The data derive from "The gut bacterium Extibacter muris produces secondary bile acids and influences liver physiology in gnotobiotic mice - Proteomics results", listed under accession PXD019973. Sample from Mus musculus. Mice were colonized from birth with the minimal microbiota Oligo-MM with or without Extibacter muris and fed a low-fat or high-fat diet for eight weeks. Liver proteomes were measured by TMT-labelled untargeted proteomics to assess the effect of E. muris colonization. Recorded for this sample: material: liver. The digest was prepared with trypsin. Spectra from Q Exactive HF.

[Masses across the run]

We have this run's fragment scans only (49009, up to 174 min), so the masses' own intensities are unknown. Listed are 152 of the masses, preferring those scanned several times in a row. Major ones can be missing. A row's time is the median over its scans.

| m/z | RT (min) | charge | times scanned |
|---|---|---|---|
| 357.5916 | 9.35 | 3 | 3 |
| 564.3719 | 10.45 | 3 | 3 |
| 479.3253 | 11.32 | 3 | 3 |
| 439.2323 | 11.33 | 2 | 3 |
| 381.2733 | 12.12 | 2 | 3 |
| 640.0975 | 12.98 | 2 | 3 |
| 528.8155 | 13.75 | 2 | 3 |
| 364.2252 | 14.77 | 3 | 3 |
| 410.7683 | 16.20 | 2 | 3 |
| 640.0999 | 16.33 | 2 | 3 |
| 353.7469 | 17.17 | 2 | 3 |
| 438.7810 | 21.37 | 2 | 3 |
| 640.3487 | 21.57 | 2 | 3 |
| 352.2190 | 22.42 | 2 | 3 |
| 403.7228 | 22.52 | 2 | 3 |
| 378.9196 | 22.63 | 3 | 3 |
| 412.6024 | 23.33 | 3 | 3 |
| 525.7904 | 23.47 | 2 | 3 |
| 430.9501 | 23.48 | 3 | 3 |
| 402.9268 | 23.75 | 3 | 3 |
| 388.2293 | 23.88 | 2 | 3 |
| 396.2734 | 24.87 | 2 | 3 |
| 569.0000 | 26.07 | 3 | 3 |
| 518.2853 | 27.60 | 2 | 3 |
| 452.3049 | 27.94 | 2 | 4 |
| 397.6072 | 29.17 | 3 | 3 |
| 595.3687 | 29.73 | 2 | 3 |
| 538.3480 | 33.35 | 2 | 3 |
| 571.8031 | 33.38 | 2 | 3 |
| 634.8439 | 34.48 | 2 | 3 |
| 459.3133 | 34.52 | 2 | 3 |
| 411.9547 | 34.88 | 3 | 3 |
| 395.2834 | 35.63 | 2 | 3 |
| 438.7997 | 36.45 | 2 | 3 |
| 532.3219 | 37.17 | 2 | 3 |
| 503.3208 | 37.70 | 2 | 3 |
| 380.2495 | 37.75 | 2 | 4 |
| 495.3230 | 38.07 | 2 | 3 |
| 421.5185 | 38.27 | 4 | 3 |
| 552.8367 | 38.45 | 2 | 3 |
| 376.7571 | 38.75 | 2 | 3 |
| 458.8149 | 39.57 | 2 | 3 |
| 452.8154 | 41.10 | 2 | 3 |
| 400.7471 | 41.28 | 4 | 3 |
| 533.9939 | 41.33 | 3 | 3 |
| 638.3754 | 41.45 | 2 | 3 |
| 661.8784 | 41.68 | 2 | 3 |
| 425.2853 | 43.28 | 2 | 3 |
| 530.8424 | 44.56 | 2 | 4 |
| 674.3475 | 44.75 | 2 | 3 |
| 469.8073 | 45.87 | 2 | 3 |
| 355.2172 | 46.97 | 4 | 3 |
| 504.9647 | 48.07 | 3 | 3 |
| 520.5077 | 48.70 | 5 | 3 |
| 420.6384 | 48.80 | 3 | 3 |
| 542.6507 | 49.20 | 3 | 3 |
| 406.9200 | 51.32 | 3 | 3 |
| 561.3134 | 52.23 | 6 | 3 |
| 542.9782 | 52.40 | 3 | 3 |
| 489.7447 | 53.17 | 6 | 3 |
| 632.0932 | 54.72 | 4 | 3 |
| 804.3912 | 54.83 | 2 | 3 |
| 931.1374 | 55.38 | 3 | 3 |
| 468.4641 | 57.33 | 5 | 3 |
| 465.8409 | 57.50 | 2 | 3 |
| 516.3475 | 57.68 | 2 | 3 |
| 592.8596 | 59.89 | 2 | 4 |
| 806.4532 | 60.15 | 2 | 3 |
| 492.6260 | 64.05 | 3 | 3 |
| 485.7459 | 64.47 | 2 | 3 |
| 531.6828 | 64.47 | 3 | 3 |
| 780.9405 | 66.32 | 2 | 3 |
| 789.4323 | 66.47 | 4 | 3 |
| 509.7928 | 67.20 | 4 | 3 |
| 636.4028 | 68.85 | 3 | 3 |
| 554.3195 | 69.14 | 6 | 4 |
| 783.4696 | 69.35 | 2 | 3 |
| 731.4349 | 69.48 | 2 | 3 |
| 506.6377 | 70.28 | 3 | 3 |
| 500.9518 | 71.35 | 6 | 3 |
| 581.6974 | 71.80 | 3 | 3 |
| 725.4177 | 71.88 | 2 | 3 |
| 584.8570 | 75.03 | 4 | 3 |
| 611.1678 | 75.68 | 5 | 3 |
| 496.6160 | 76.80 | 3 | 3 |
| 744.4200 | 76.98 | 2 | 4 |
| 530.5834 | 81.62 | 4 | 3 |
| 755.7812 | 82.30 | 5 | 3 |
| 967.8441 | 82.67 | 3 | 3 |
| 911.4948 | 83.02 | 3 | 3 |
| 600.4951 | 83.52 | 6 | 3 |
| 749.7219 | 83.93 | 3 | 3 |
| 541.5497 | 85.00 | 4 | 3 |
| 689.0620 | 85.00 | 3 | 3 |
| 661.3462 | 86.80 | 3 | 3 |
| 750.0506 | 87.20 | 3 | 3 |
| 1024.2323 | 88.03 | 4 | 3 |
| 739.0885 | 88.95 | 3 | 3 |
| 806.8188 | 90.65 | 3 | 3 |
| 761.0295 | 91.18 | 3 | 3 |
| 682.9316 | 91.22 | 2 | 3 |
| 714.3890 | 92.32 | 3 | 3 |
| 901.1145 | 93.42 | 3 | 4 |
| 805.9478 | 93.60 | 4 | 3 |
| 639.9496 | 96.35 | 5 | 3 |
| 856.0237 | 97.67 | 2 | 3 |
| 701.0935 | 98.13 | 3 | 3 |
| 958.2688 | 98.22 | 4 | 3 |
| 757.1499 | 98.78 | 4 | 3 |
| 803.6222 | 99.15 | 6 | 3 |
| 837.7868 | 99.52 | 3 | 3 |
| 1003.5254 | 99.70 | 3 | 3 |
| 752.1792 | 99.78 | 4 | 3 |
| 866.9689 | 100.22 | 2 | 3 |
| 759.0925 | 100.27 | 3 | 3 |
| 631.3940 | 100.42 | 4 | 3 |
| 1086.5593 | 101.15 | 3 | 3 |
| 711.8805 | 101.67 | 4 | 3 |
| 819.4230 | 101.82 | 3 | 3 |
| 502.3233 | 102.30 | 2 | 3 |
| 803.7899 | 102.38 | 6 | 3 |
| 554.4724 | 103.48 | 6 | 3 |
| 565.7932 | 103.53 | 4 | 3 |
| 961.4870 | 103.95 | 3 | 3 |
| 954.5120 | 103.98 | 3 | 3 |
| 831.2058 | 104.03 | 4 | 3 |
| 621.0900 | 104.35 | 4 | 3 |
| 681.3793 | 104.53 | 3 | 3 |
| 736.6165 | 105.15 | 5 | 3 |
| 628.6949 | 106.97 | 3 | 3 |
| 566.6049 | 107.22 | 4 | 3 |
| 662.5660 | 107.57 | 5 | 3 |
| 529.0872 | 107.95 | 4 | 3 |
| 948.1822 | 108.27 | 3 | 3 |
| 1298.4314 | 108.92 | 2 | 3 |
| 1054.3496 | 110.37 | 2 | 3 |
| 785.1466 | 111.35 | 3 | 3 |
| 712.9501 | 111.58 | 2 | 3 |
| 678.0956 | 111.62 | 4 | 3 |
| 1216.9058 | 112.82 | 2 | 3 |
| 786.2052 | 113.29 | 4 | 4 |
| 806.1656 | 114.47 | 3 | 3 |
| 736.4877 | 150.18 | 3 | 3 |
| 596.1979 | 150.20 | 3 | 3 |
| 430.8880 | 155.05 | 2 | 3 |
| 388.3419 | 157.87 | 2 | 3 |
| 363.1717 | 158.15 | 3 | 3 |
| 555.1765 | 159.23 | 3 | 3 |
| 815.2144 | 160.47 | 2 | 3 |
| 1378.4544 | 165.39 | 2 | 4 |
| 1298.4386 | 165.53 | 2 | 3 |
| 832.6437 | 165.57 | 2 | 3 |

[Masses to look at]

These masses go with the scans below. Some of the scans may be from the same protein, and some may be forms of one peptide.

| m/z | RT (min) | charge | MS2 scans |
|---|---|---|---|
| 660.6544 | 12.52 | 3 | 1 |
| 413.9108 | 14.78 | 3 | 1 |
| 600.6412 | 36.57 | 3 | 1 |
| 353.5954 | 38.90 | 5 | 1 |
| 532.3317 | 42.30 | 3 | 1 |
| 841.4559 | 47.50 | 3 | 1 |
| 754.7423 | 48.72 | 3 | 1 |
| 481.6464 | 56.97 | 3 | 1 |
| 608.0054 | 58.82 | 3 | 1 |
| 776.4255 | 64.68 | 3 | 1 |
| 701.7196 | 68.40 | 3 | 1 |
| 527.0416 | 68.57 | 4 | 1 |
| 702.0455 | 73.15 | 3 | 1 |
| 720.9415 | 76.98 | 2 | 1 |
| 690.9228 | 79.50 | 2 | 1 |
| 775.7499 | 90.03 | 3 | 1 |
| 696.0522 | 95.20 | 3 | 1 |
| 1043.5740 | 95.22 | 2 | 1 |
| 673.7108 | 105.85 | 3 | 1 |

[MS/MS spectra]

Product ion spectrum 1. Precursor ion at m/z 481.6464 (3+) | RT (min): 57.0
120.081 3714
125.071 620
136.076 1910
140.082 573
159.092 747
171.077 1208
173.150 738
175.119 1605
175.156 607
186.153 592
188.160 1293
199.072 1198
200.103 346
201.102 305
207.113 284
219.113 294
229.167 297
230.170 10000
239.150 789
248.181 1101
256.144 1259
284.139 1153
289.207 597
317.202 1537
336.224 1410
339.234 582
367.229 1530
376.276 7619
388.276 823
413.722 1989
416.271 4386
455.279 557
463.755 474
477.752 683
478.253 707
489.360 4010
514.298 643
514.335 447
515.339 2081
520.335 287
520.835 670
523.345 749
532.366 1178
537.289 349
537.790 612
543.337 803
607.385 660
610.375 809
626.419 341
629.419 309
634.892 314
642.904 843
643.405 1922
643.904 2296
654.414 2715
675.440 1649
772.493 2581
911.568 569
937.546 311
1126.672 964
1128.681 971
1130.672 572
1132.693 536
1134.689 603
Best candidate: [TMT6plex]-SVVRPWIK[TMT6plex]
Probability correct: 0.99
Competing matches: none
Annotated peaks: y1 = 376.28, y2 = 489.36, y3 = 675.44, y4 = 772.49, y6^2+ = 514.34, b1 = 317.20, b2 = 416.27, b3 = 515.34, b4^2+ = 336.22, y5-17 = 911.57, b4-17 = 654.41, b6-17 = 937.55, a1 = 289.21, a2 = 388.28, immonium W = 159.09, intact tag = 230.17

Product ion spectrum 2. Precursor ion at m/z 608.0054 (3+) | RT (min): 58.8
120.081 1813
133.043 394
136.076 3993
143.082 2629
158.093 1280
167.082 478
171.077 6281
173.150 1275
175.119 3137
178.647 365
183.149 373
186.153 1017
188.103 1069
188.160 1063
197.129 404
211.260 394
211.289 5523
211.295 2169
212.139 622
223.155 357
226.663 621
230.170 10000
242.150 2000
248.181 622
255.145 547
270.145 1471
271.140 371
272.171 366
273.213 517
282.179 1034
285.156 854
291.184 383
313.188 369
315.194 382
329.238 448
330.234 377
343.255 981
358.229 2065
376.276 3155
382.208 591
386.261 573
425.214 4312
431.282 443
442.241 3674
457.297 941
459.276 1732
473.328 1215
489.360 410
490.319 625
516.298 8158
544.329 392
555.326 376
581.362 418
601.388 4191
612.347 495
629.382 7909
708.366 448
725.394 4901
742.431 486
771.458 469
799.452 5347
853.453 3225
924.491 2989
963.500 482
Best candidate: [TMT6plex]-GATGLP[Oxidation]GVAGAP[Oxidation]GLP[Oxidation]GPR
Probability correct: 0.75
Competing matches: none of these (0.25)
Annotated peaks: y1 = 175.12, y2 = 272.17, y4 = 442.24, y5 = 555.33, y6 = 612.35, y7 = 725.39, y9 = 853.45, y10 = 924.49, b2 = 358.23, b3 = 459.28, b4 = 516.30, b5 = 629.38, b6 = 742.43, b7 = 799.45, y1-17 = 158.09, y2-17 = 255.15, y4-17 = 425.21, y7-17 = 708.37, a2 = 330.23, a3 = 431.28, a5 = 601.39, a7 = 771.46, int. P[Oxidation]G-28 = 143.08, int. P[Oxidation]G = 171.08, int. P[Oxidation]GV = 270.15, int. GVAG = 285.16, intact tag = 230.17

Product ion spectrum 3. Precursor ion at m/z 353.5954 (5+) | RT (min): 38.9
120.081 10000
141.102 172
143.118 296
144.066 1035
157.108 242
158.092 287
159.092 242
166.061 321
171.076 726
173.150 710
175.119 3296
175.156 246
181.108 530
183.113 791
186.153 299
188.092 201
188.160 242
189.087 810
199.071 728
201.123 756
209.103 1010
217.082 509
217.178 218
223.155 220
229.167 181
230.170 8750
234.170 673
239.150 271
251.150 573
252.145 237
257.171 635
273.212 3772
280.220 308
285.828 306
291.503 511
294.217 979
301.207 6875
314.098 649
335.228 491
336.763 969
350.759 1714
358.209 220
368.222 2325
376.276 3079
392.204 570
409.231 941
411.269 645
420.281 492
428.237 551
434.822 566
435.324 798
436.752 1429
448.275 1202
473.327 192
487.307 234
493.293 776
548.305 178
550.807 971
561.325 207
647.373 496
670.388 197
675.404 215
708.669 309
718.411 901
Best candidate: [TMT6plex]-AFDTDIHAVRPHR
Probability correct: 0.99
Competing matches: none
Annotated peaks: y1 = 175.12, y3 = 409.23, y6^2+ = 368.22, y7^2+ = 436.75, y7^3+ = 291.50, y8^2+ = 493.29, y9^2+ = 550.81, b1 = 301.21, b2 = 448.28, y1-18 = 157.11, y1-17 = 158.09, y3-17 = 392.20, y4-17 = 548.31, y5-17 = 647.37, y6-17 = 718.41, y7-17^2+ = 428.24, a1 = 273.21, a2 = 420.28, int. HA-28 = 181.11, int. DT-28 = 189.09, int. DT-18 = 199.07, int. HA = 209.10, int. DT = 217.08, int. IH-28 = 223.16, int. IH = 251.15, immonium F = 120.08, intact tag = 230.17

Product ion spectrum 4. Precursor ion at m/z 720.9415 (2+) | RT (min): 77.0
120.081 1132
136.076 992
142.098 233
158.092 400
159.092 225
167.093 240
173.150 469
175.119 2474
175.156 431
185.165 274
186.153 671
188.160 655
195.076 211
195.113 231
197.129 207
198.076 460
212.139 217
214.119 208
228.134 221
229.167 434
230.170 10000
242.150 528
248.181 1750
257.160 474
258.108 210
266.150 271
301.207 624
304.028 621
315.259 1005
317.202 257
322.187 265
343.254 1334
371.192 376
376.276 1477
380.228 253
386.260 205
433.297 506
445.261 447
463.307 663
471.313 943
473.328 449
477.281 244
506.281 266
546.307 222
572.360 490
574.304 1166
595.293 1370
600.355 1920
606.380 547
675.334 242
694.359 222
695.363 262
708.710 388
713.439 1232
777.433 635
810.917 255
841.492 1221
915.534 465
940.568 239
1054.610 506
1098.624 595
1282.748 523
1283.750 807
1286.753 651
Best candidate: [TMT6plex]-LQELQVNLVR
Probability correct: 0.99
Competing matches: none
Annotated peaks: y1 = 175.12, y9 = 1098.62, b1 = 343.25, b2 = 471.31, b3 = 600.36, b4 = 713.44, b5 = 841.49, b6 = 940.57, b7 = 1054.61, y1-17 = 158.09, y2-17 = 257.16, a1 = 315.26, a3 = 572.36, int. QEL = 371.19, intact tag = 230.17

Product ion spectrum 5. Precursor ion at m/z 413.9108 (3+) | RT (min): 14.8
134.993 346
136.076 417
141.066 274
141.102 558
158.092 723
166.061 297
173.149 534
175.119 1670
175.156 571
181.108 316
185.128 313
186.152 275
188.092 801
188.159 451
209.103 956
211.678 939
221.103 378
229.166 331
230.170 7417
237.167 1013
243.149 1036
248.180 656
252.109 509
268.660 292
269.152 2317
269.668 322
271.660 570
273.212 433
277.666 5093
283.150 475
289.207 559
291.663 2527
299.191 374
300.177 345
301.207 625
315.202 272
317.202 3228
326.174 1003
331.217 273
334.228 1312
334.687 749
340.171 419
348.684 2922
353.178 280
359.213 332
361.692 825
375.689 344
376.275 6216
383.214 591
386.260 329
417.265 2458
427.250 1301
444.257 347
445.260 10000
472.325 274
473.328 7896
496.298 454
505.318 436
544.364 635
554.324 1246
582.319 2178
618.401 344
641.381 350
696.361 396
Best candidate: [TMT6plex]-SQHNAPK[TMT6plex]
Probability correct: 0.99
Competing matches: none
Annotated peaks: y1 = 376.28, y2 = 473.33, y2^2+ = 237.17, y3 = 544.36, b1 = 317.20, b2 = 445.26, b3 = 582.32, b3^2+ = 291.66, b4 = 696.36, b4^2+ = 348.68, y4-17 = 641.38, b2-18 = 427.25, b3-17^2+ = 283.15, b4-17^2+ = 340.17, b5-17^2+ = 375.69, a1 = 289.21, a2 = 417.27, a3 = 554.32, int. HN = 252.11, intact tag = 230.17

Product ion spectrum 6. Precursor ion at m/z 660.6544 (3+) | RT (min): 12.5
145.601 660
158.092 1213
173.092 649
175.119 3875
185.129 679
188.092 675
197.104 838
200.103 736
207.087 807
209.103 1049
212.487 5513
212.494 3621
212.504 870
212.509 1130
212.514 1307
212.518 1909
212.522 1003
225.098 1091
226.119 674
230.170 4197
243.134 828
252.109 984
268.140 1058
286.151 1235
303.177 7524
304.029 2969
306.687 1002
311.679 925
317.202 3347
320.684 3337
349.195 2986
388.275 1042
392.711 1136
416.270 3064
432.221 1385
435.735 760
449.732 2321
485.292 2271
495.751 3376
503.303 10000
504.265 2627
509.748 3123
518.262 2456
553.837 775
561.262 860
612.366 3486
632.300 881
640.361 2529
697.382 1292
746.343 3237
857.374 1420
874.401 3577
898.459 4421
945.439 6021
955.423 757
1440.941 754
Best candidate: [TMT6plex]-SVSHGSNHAQNAEEQR
Probability correct: 0.99
Competing matches: none
Annotated peaks: y1 = 175.12, y2 = 303.18, y3 = 432.22, y4 = 561.26, y5 = 632.30, y6 = 746.34, y7 = 874.40, y8 = 945.44, b1 = 317.20, b2 = 416.27, b3 = 503.30, b4 = 640.36, b4^2+ = 320.68, b5 = 697.38, b5^2+ = 349.20, b6^2+ = 392.71, b7 = 898.46, b7^2+ = 449.73, b8^2+ = 518.26, y1-17 = 158.09, y2-17 = 286.15, y7-17 = 857.37, b3-18 = 485.29, b4-18^2+ = 311.68, b8-17^2+ = 509.75, a2 = 388.28, a4 = 612.37, int. SH-28 = 197.10, int. AQ = 200.10, int. SH-18 = 207.09, int. HA = 209.10, int. SH = 225.10, int. NH = 252.11, intact tag = 230.17

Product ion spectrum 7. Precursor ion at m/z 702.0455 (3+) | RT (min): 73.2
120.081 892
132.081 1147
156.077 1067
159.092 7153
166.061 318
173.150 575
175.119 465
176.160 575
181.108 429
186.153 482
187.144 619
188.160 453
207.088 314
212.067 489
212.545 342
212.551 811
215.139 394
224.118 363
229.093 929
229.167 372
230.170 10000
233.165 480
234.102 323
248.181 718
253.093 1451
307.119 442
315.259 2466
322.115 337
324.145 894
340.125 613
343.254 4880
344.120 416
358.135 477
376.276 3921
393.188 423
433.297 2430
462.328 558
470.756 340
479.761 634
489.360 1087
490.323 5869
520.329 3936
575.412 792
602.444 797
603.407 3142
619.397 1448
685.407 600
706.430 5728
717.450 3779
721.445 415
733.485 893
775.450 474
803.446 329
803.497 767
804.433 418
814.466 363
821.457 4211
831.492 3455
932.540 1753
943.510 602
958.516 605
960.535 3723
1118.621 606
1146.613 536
Best candidate: [TMT6plex]-IFINNEWHN[Deamidated]SVSGK[TMT6plex]
Probability correct: 0.99
Competing matches: none
Annotated peaks: y1 = 376.28, y2 = 433.30, y3 = 520.33, y4 = 619.40, y5 = 706.43, y6 = 821.46, y7 = 958.52, y7^2+ = 479.76, b1 = 343.25, b2 = 490.32, b3 = 603.41, b4 = 717.45, b5 = 831.49, b6 = 960.54, b7 = 1146.61, y6-18 = 803.45, y6-17 = 804.43, y7-18^2+ = 470.76, b5-17 = 814.47, b6-17 = 943.51, a1 = 315.26, a2 = 462.33, a3 = 575.41, a5 = 803.50, a6 = 932.54, a7 = 1118.62, int. NN = 229.09, int. HN[Deamidated] = 253.09, int. HN[Deamidated]S-18 = 322.12, int. WH = 324.15, int. HN[Deamidated]S = 340.13, int. NNE = 358.14, immonium F = 120.08, immonium W = 159.09, intact tag = 230.17

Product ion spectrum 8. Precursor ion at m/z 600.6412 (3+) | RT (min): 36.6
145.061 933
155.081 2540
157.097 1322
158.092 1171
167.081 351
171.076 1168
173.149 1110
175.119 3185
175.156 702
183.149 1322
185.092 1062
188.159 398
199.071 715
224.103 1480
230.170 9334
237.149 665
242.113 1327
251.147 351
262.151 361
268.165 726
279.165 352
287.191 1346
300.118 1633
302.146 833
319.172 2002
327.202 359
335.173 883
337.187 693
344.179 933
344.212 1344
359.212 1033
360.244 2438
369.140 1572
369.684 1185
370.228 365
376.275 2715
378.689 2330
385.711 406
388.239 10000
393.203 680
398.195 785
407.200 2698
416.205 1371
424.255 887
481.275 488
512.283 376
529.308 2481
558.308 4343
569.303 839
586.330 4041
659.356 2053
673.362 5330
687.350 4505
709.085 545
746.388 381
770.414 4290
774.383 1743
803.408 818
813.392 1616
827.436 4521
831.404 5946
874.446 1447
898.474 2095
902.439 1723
Best candidate: [TMT6plex]-GTP[Oxidation]GESGAAGPSGPIGSR
Probability correct: 0.75
Competing matches: none of these (0.25)
Annotated peaks: y1 = 175.12, y2 = 262.15, y3 = 319.17, y5 = 529.31, y6 = 586.33, y7 = 673.36, y7^2+ = 337.19, y8 = 770.41, y8^2+ = 385.71, y9 = 827.44, y10 = 898.47, b1 = 287.19, b2 = 388.24, b4 = 558.31, b5 = 687.35, b6 = 774.38, b7 = 831.40, b8 = 902.44, y1-17 = 158.09, y3-17 = 302.15, y5-17 = 512.28, y6-17 = 569.30, b2-18 = 370.23, b7-18 = 813.39, a2 = 360.24, a5 = 659.36, a6 = 746.39, a7 = 803.41, a8 = 874.45, int. SG = 145.06, int. GP = 155.08, int. PS-28 = 157.10, int. PS-18 = 167.08, int. P[Oxidation]G = 171.08, int. PS = 185.09, int. GPS-18 = 224.10, int. GPS = 242.11, int. GPI = 268.17, int. P[Oxidation]GE = 300.12, intact tag = 230.17

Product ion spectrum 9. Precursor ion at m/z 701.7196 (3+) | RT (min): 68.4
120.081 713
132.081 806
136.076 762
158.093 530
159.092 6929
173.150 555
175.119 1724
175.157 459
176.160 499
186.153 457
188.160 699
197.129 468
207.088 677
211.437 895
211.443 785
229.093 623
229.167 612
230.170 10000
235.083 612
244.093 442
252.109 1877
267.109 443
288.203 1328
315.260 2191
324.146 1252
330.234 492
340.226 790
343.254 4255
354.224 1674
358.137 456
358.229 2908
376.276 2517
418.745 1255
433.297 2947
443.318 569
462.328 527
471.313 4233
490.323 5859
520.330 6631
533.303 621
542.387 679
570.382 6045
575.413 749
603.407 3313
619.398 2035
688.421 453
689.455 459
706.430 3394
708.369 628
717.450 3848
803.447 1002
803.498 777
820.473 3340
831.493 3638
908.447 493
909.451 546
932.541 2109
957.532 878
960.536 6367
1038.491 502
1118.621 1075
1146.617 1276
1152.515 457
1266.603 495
Relative to scan 7, this peptide measures about 0.98 Da lighter. Recurring here: that scan's b5, b6, b7, y1, y2, y3, y4 and y5. Shifted by that mass: scan 7's y6 to 820.47, y7 to 957.53.
Best candidate: [TMT6plex]-IFINNEWHNSVSGK[TMT6plex]
Probability correct: 0.99
Competing matches: none
Annotated peaks: y1 = 376.28, y2 = 433.30, y3 = 520.33, y4 = 619.40, y5 = 706.43, y6 = 820.47, y7 = 957.53, b1 = 343.25, b2 = 490.32, b3 = 603.41, b4 = 717.45, b5 = 831.49, b6 = 960.54, b7 = 1146.62, y5-18 = 688.42, y6-17 = 803.45, a1 = 315.26, a2 = 462.33, a3 = 575.41, a4 = 689.46, a5 = 803.50, a6 = 932.54, a7 = 1118.62, int. NN = 229.09, int. NE = 244.09, int. HN = 252.11, int. WH = 324.15, int. NNE = 358.14, immonium F = 120.08, immonium W = 159.09, intact tag = 230.17
Looks chimeric with: [TMT6plex]-QLVHELDEAEYQEIR, 3+, precursor 701.03. Ions: y1 = 175.12, y2 = 288.20, b2 = 471.31, b3 = 570.38, y5 = 708.37, y7 = 908.45, y9 = 1152.52

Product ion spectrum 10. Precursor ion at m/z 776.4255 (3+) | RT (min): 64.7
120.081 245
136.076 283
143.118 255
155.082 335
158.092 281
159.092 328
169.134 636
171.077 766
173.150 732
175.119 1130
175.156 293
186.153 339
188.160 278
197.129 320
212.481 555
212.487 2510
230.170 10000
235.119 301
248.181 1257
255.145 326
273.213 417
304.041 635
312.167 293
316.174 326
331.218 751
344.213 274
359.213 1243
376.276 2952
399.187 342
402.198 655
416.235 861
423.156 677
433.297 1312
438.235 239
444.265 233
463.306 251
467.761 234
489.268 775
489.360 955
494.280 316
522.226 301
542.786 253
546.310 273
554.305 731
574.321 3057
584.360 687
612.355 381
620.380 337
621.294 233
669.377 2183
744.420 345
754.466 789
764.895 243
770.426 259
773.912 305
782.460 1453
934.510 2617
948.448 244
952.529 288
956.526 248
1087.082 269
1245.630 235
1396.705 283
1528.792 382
Best candidate: [TMT6plex]-EGPVGLP[Oxidation]GIDGRP[Oxidation]GPIGPAGPR
Probability correct: 0.35
Competing matches: none of these (0.65)
Annotated peaks: y1 = 175.12, y6 = 554.31, y10 = 934.51, y10^2+ = 467.76, y12^2+ = 574.32, y20^2+ = 956.53, b1 = 359.21, b2 = 416.24, b4 = 612.36, b5 = 669.38, b6 = 782.46, b8 = 952.53, y1-17 = 158.09, y2-17 = 255.15, y3-17 = 312.17, y13-17 = 1245.63, y16-17 = 1528.79, y16-17^2+ = 764.90, b14-17^2+ = 773.91, a1 = 331.22, a4 = 584.36, a6 = 754.47, prec-18^3+ = 770.43, int. P[Oxidation]GID = 399.19, int. P[Oxidation]GPIG = 438.24, intact tag = 230.17

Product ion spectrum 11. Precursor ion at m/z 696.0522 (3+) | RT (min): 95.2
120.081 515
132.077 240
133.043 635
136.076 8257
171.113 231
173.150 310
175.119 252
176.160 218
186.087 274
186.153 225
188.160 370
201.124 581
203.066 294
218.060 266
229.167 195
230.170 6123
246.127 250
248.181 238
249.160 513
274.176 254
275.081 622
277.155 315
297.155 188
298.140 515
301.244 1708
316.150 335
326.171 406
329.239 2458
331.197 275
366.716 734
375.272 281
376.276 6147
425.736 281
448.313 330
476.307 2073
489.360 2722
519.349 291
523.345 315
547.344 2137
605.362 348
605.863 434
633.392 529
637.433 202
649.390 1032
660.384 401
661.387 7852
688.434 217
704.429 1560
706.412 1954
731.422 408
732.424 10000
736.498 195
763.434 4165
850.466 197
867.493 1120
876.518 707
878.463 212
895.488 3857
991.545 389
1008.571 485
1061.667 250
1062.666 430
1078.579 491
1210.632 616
Best candidate: [TMT6plex]-VFANAYLSDLGGC[Carbamidomethyl]IK[TMT6plex]
Probability correct: 0.99
Competing matches: none
Annotated peaks: y1 = 376.28, y2 = 489.36, y3 = 649.39, y4 = 706.41, y5 = 763.43, y6 = 876.52, y7 = 991.55, y8 = 1078.58, b1 = 329.24, b2 = 476.31, b3 = 547.34, b4 = 661.39, b5 = 732.42, b6 = 895.49, b7 = 1008.57, b9 = 1210.63, b6-17 = 878.46, a1 = 301.24, a2 = 448.31, a3 = 519.35, a4 = 633.39, a5 = 704.43, a6 = 867.49, int. LG = 171.11, int. AN = 186.09, int. LS = 201.12, int. SD = 203.07, int. GC[Carbamidomethyl] = 218.06, int. YL-28 = 249.16, int. GGC[Carbamidomethyl] = 275.08, int. YL = 277.16, int. LSD-18 = 298.14, int. LSD = 316.15, immonium F = 120.08, immonium C(cam) = 133.04, immonium Y = 136.08, intact tag = 230.17

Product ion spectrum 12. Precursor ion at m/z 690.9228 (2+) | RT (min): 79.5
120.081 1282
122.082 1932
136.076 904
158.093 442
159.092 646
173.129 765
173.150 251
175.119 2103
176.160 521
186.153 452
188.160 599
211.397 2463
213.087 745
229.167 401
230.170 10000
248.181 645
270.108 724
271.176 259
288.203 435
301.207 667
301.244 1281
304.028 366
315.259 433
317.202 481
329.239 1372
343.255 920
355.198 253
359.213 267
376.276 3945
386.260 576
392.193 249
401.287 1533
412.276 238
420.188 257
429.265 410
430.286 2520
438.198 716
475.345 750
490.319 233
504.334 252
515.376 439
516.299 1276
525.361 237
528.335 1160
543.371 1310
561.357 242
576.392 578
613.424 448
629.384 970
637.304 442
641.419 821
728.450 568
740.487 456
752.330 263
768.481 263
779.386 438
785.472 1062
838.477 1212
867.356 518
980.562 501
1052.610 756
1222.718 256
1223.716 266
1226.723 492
Best candidate: [TMT6plex]-VTLPAGPDILR
Probability correct: 0.99
Competing matches: none
Annotated peaks: y1 = 175.12, y2 = 288.20, y3 = 401.29, y8 = 838.48, y10 = 1052.61, b1 = 329.24, b2 = 430.29, b3 = 543.37, b6 = 768.48, b8 = 980.56, y1-17 = 158.09, y2-17 = 271.18, b2-18 = 412.28, b3-18 = 525.36, a1 = 301.24, a3 = 515.38, a6 = 740.49, int. GPD = 270.11, int. PAGPD = 438.20, intact tag = 230.17

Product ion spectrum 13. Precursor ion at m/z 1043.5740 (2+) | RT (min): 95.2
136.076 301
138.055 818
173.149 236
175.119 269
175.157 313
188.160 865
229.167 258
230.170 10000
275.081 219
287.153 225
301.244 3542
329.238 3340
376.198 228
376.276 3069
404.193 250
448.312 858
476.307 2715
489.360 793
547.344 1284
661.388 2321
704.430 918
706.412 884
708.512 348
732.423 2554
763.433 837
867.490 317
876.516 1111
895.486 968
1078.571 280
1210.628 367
The same neutral mass as scan 11, in a different charge state and at about the same time. Shared peaks include that scan's b6, b9, y1, y2, y4, y5, y6 and y8.
Best candidate: [TMT6plex]-VFANAYLSDLGGC[Carbamidomethyl]IK[TMT6plex]
Probability correct: 0.99
Competing matches: none
Annotated peaks: y1 = 376.28, y2 = 489.36, y4 = 706.41, y5 = 763.43, y6 = 876.52, y8 = 1078.57, b1 = 329.24, b2 = 476.31, b3 = 547.34, b4 = 661.39, b5 = 732.42, b6 = 895.49, b9 = 1210.63, a1 = 301.24, a2 = 448.31, a5 = 704.43, a6 = 867.49, int. GGC[Carbamidomethyl] = 275.08, int. FANA = 404.19, immonium Y = 136.08, intact tag = 230.17

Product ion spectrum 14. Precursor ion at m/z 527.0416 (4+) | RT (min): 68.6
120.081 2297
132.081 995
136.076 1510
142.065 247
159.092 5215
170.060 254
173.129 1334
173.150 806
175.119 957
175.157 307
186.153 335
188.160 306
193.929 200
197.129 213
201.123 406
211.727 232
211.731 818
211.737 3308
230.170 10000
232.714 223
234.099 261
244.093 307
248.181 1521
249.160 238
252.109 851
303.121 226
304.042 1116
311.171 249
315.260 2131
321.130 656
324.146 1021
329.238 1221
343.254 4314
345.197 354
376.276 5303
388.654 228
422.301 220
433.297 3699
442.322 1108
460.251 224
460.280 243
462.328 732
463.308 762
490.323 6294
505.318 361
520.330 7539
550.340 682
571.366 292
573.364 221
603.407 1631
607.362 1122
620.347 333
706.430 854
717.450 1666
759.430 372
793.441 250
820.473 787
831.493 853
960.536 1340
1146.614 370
Best candidate: [TMT6plex]-IFINNEWHNSVSGK[TMT6plex] at M+2
Probability correct: 0.99
Competing matches: none
Annotated peaks: y1 = 376.28, y2 = 433.30, y3 = 520.33, y5 = 706.43, y6 = 820.47, b1 = 343.25, b2 = 490.32, b3 = 603.41, b4 = 717.45, b5 = 831.49, b6 = 960.54, b7 = 1146.61, a1 = 315.26, a2 = 462.33, int. NE = 244.09, int. HN = 252.11, int. WH = 324.15, immonium F = 120.08, immonium W = 159.09, intact tag = 230.17

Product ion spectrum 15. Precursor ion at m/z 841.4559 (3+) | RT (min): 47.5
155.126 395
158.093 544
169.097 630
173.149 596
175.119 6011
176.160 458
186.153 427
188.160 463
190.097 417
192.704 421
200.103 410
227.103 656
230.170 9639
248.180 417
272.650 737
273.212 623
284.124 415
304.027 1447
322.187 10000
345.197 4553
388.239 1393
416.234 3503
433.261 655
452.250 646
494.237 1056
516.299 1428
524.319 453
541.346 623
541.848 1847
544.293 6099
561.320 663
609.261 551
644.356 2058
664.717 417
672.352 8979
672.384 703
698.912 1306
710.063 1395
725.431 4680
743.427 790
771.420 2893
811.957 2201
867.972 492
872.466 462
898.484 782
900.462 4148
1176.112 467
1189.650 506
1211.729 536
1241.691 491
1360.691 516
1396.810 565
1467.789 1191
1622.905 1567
Best candidate: [TMT6plex]-DAQQVEPEGQEK[TMT6plex]PSPAVVR
Probability correct: 0.99
Competing matches: none
Annotated peaks: y1 = 175.12, y5 = 541.35, y7 = 725.43, y8^2+ = 541.85, y9 = 1211.73, y11 = 1396.81, y11^2+ = 698.91, y13 = 1622.91, y13^2+ = 811.96, b1 = 345.20, b2 = 416.23, b3 = 544.29, b4 = 672.35, b5 = 771.42, b6 = 900.46, y1-17 = 158.09, y5-17 = 524.32, y14-17^2+ = 867.97, a2 = 388.24, a3 = 516.30, a4 = 644.36, a5 = 743.43, a6 = 872.47, int. PA = 169.10, int. AQ = 200.10, int. EP = 227.10, int. PEG = 284.12, int. PSPAV = 452.25, int. GQEK[TMT6plex] = 672.38, int. PEGQEK[TMT6plex] = 898.48, intact tag = 230.17

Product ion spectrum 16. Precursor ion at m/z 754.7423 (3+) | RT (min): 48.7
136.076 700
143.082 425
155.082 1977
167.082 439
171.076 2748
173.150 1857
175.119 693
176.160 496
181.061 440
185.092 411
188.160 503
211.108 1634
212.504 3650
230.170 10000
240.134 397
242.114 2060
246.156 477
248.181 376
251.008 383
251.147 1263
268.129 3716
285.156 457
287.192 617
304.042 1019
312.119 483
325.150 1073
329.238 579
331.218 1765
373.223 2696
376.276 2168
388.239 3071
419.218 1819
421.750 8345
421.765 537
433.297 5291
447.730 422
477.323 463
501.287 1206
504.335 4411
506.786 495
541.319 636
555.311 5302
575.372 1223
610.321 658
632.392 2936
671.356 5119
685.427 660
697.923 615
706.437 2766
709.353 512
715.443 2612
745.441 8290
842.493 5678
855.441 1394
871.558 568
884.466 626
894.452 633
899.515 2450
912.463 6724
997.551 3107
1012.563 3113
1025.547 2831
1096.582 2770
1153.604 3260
Best candidate: [TMT6plex]-TGP[Oxidation]P[Oxidation]GPSGIAGPP[Oxidation]GPP[Oxidation]GAAGK[TMT6plex]
Probability correct: 0.75
Competing matches: none of these (0.25)
Annotated peaks: y1 = 376.28, y2 = 433.30, y3 = 504.34, y4 = 575.37, y5 = 632.39, y6 = 745.44, y6^2+ = 373.22, y7 = 842.49, y7^2+ = 421.75, y8 = 899.52, y9 = 1012.56, y9^2+ = 506.79, y10^2+ = 555.31, b1 = 331.22, b2 = 388.24, b3 = 501.29, b5 = 671.36, b7 = 855.44, b8 = 912.46, b9 = 1025.55, b10 = 1096.58, b11 = 1153.60, b8-18 = 894.45, a8 = 884.47, a9 = 997.55, int. AA = 143.08, int. GP = 155.08, int. PS-18 = 167.08, int. GP[Oxidation] = 171.08, int. PS = 185.09, int. PP[Oxidation] = 211.11, int. GPS = 242.11, int. P[Oxidation]GP = 268.13, int. GPP[Oxidation]G = 325.15, intact tag = 230.17

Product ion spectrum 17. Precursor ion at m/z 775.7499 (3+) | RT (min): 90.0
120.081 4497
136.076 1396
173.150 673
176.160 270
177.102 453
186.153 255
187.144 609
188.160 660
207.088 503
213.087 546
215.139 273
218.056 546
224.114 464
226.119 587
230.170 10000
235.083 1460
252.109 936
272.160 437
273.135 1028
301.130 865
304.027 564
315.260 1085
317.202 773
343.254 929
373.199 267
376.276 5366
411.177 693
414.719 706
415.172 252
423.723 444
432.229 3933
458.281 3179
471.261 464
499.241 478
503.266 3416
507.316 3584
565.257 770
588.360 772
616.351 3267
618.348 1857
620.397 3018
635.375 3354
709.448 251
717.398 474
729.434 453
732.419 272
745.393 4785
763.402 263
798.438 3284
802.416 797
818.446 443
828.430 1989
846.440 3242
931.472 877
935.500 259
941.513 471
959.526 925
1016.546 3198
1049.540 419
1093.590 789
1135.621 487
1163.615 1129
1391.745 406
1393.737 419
Best candidate: [TMT6plex]-SDALETLGFLNHYQMK[TMT6plex]
Probability correct: 0.99
Competing matches: none
Annotated peaks: y1 = 376.28, y2 = 507.32, y3 = 635.38, y4 = 798.44, y5 = 935.50, y6 = 1049.54, b1 = 317.20, b2 = 432.23, b3 = 503.27, b4 = 616.35, b5 = 745.39, b6 = 846.44, b7 = 959.53, b8 = 1016.55, b9 = 1163.62, y3-17 = 618.35, b6-18 = 828.43, b7-18 = 941.51, a4 = 588.36, a5 = 717.40, a6 = 818.45, a9 = 1135.62, int. TL-28 = 187.14, int. TL = 215.14, int. NH-28 = 224.11, int. NH = 252.11, int. TLG = 272.16, int. HY-28 = 273.14, int. HY = 301.13, int. NHY = 415.17, immonium F = 120.08, immonium Y = 136.08, intact tag = 230.17

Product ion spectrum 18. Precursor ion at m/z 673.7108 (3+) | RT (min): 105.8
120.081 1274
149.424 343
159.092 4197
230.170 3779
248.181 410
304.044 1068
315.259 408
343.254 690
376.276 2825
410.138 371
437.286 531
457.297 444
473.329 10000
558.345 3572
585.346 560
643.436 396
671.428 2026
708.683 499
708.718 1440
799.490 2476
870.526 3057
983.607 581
Best candidate: [TMT6plex]-INTLQAIWMMDPK[TMT6plex]
Probability correct: 0.99
Competing matches: none
Annotated peaks: y1 = 376.28, y2 = 473.33, b1 = 343.25, b2 = 457.30, b3 = 558.35, b4 = 671.43, b5 = 799.49, b6 = 870.53, b7 = 983.61, a1 = 315.26, a4 = 643.44, immonium W = 159.09, intact tag = 230.17

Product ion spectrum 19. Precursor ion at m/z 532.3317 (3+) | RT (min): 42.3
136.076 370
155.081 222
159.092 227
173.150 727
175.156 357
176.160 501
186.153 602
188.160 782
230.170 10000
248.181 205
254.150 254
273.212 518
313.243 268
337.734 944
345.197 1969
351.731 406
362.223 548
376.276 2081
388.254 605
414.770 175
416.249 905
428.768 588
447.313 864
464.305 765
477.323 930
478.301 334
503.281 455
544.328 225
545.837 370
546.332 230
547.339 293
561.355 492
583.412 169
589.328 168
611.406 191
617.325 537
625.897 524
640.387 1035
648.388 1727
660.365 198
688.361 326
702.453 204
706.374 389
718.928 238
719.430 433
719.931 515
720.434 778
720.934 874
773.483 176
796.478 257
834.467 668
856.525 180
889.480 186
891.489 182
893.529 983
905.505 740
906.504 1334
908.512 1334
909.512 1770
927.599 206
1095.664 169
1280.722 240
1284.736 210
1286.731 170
Best candidate: [TMT6plex]-DK[TMT6plex]FELQK[TMT6plex]
Probability correct: 0.65
Competing matches: none of these (0.35)
Annotated peaks: y1 = 376.28, y5 = 893.53, y6^2+ = 625.90, b1 = 345.20, b2 = 702.45, b2^2+ = 351.73, b5^2+ = 546.33, intact tag = 230.17

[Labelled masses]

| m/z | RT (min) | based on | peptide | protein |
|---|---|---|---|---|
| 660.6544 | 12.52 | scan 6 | [TMT6plex]-SVSHGSNHAQNAEEQR | Prrc2c |
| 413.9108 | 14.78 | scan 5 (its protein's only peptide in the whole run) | [TMT6plex]-SQHNAPK[TMT6plex] | Dhcr7 (rests on one peptide) |
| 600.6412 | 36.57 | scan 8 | [TMT6plex]-GTP[Oxidation]GESGAAGPSGPIGSR (uncertain) | Col1a2, if the peptide is right |
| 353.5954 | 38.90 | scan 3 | [TMT6plex]-AFDTDIHAVRPHR | Hal |
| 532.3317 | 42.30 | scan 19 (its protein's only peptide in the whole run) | [TMT6plex]-DK[TMT6plex]FELQK[TMT6plex] (uncertain) | Cep112, if the peptide is right (rests on one peptide) |
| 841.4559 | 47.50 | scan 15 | [TMT6plex]-DAQQVEPEGQEK[TMT6plex]PSPAVVR | Prrc2c |
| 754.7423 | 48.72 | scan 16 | [TMT6plex]-TGP[Oxidation]P[Oxidation]GPSGIAGPP[Oxidation]GPP[Oxidation]GAAGK[TMT6plex] (uncertain) | Col1a2, if the peptide is right |
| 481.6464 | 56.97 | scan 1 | [TMT6plex]-SVVRPWIK[TMT6plex] | Hal |
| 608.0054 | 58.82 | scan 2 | [TMT6plex]-GATGLP[Oxidation]GVAGAP[Oxidation]GLP[Oxidation]GPR (uncertain) | Col1a2, if the peptide is right |
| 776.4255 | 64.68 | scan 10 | [TMT6plex]-EGPVGLP[Oxidation]GIDGRP[Oxidation]GPIGPAGPR (only a guess) | Col1a2, if the peptide is right |
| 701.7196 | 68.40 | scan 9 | [TMT6plex]-IFINNEWHNSVSGK[TMT6plex] | Aldh1a1 |
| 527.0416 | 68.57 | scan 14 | [TMT6plex]-IFINNEWHNSVSGK[TMT6plex] at M+2 | Aldh1a1 |
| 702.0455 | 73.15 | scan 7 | [TMT6plex]-IFINNEWHN[Deamidated]SVSGK[TMT6plex] | Aldh1a1 |
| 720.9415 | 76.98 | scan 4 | [TMT6plex]-LQELQVNLVR | Hal |
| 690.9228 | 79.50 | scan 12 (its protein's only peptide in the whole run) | [TMT6plex]-VTLPAGPDILR | Mal2 (rests on one peptide) |
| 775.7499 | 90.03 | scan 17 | [TMT6plex]-SDALETLGFLNHYQMK[TMT6plex] | Hnrnpl |
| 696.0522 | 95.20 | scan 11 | [TMT6plex]-VFANAYLSDLGGC[Carbamidomethyl]IK[TMT6plex] | Aldh1a1 |
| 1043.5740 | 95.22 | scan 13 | [TMT6plex]-VFANAYLSDLGGC[Carbamidomethyl]IK[TMT6plex] | Aldh1a1 |
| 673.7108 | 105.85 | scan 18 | [TMT6plex]-INTLQAIWMMDPK[TMT6plex] | Trap1 |

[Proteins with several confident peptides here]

- Scans 1, 3 and 4: 3 peptides of Histidine ammonia-lyase (Hal, P35492). These scans cover residues 183-192, 347-359 and 585-592 of its 657 residues.
- Scans 6 and 15: 2 peptides of Protein PRRC2C (Prrc2c, Q3TLH4). These scans cover residues 899-914 and 2082-2100 of its 2846 residues.
- Scans 7, 9, 11, 13 and 14: 2 peptides of Aldehyde dehydrogenase 1A1 (Aldh1a1, P24549). These scans cover residues 23-36 and 114-128 of its 501 residues.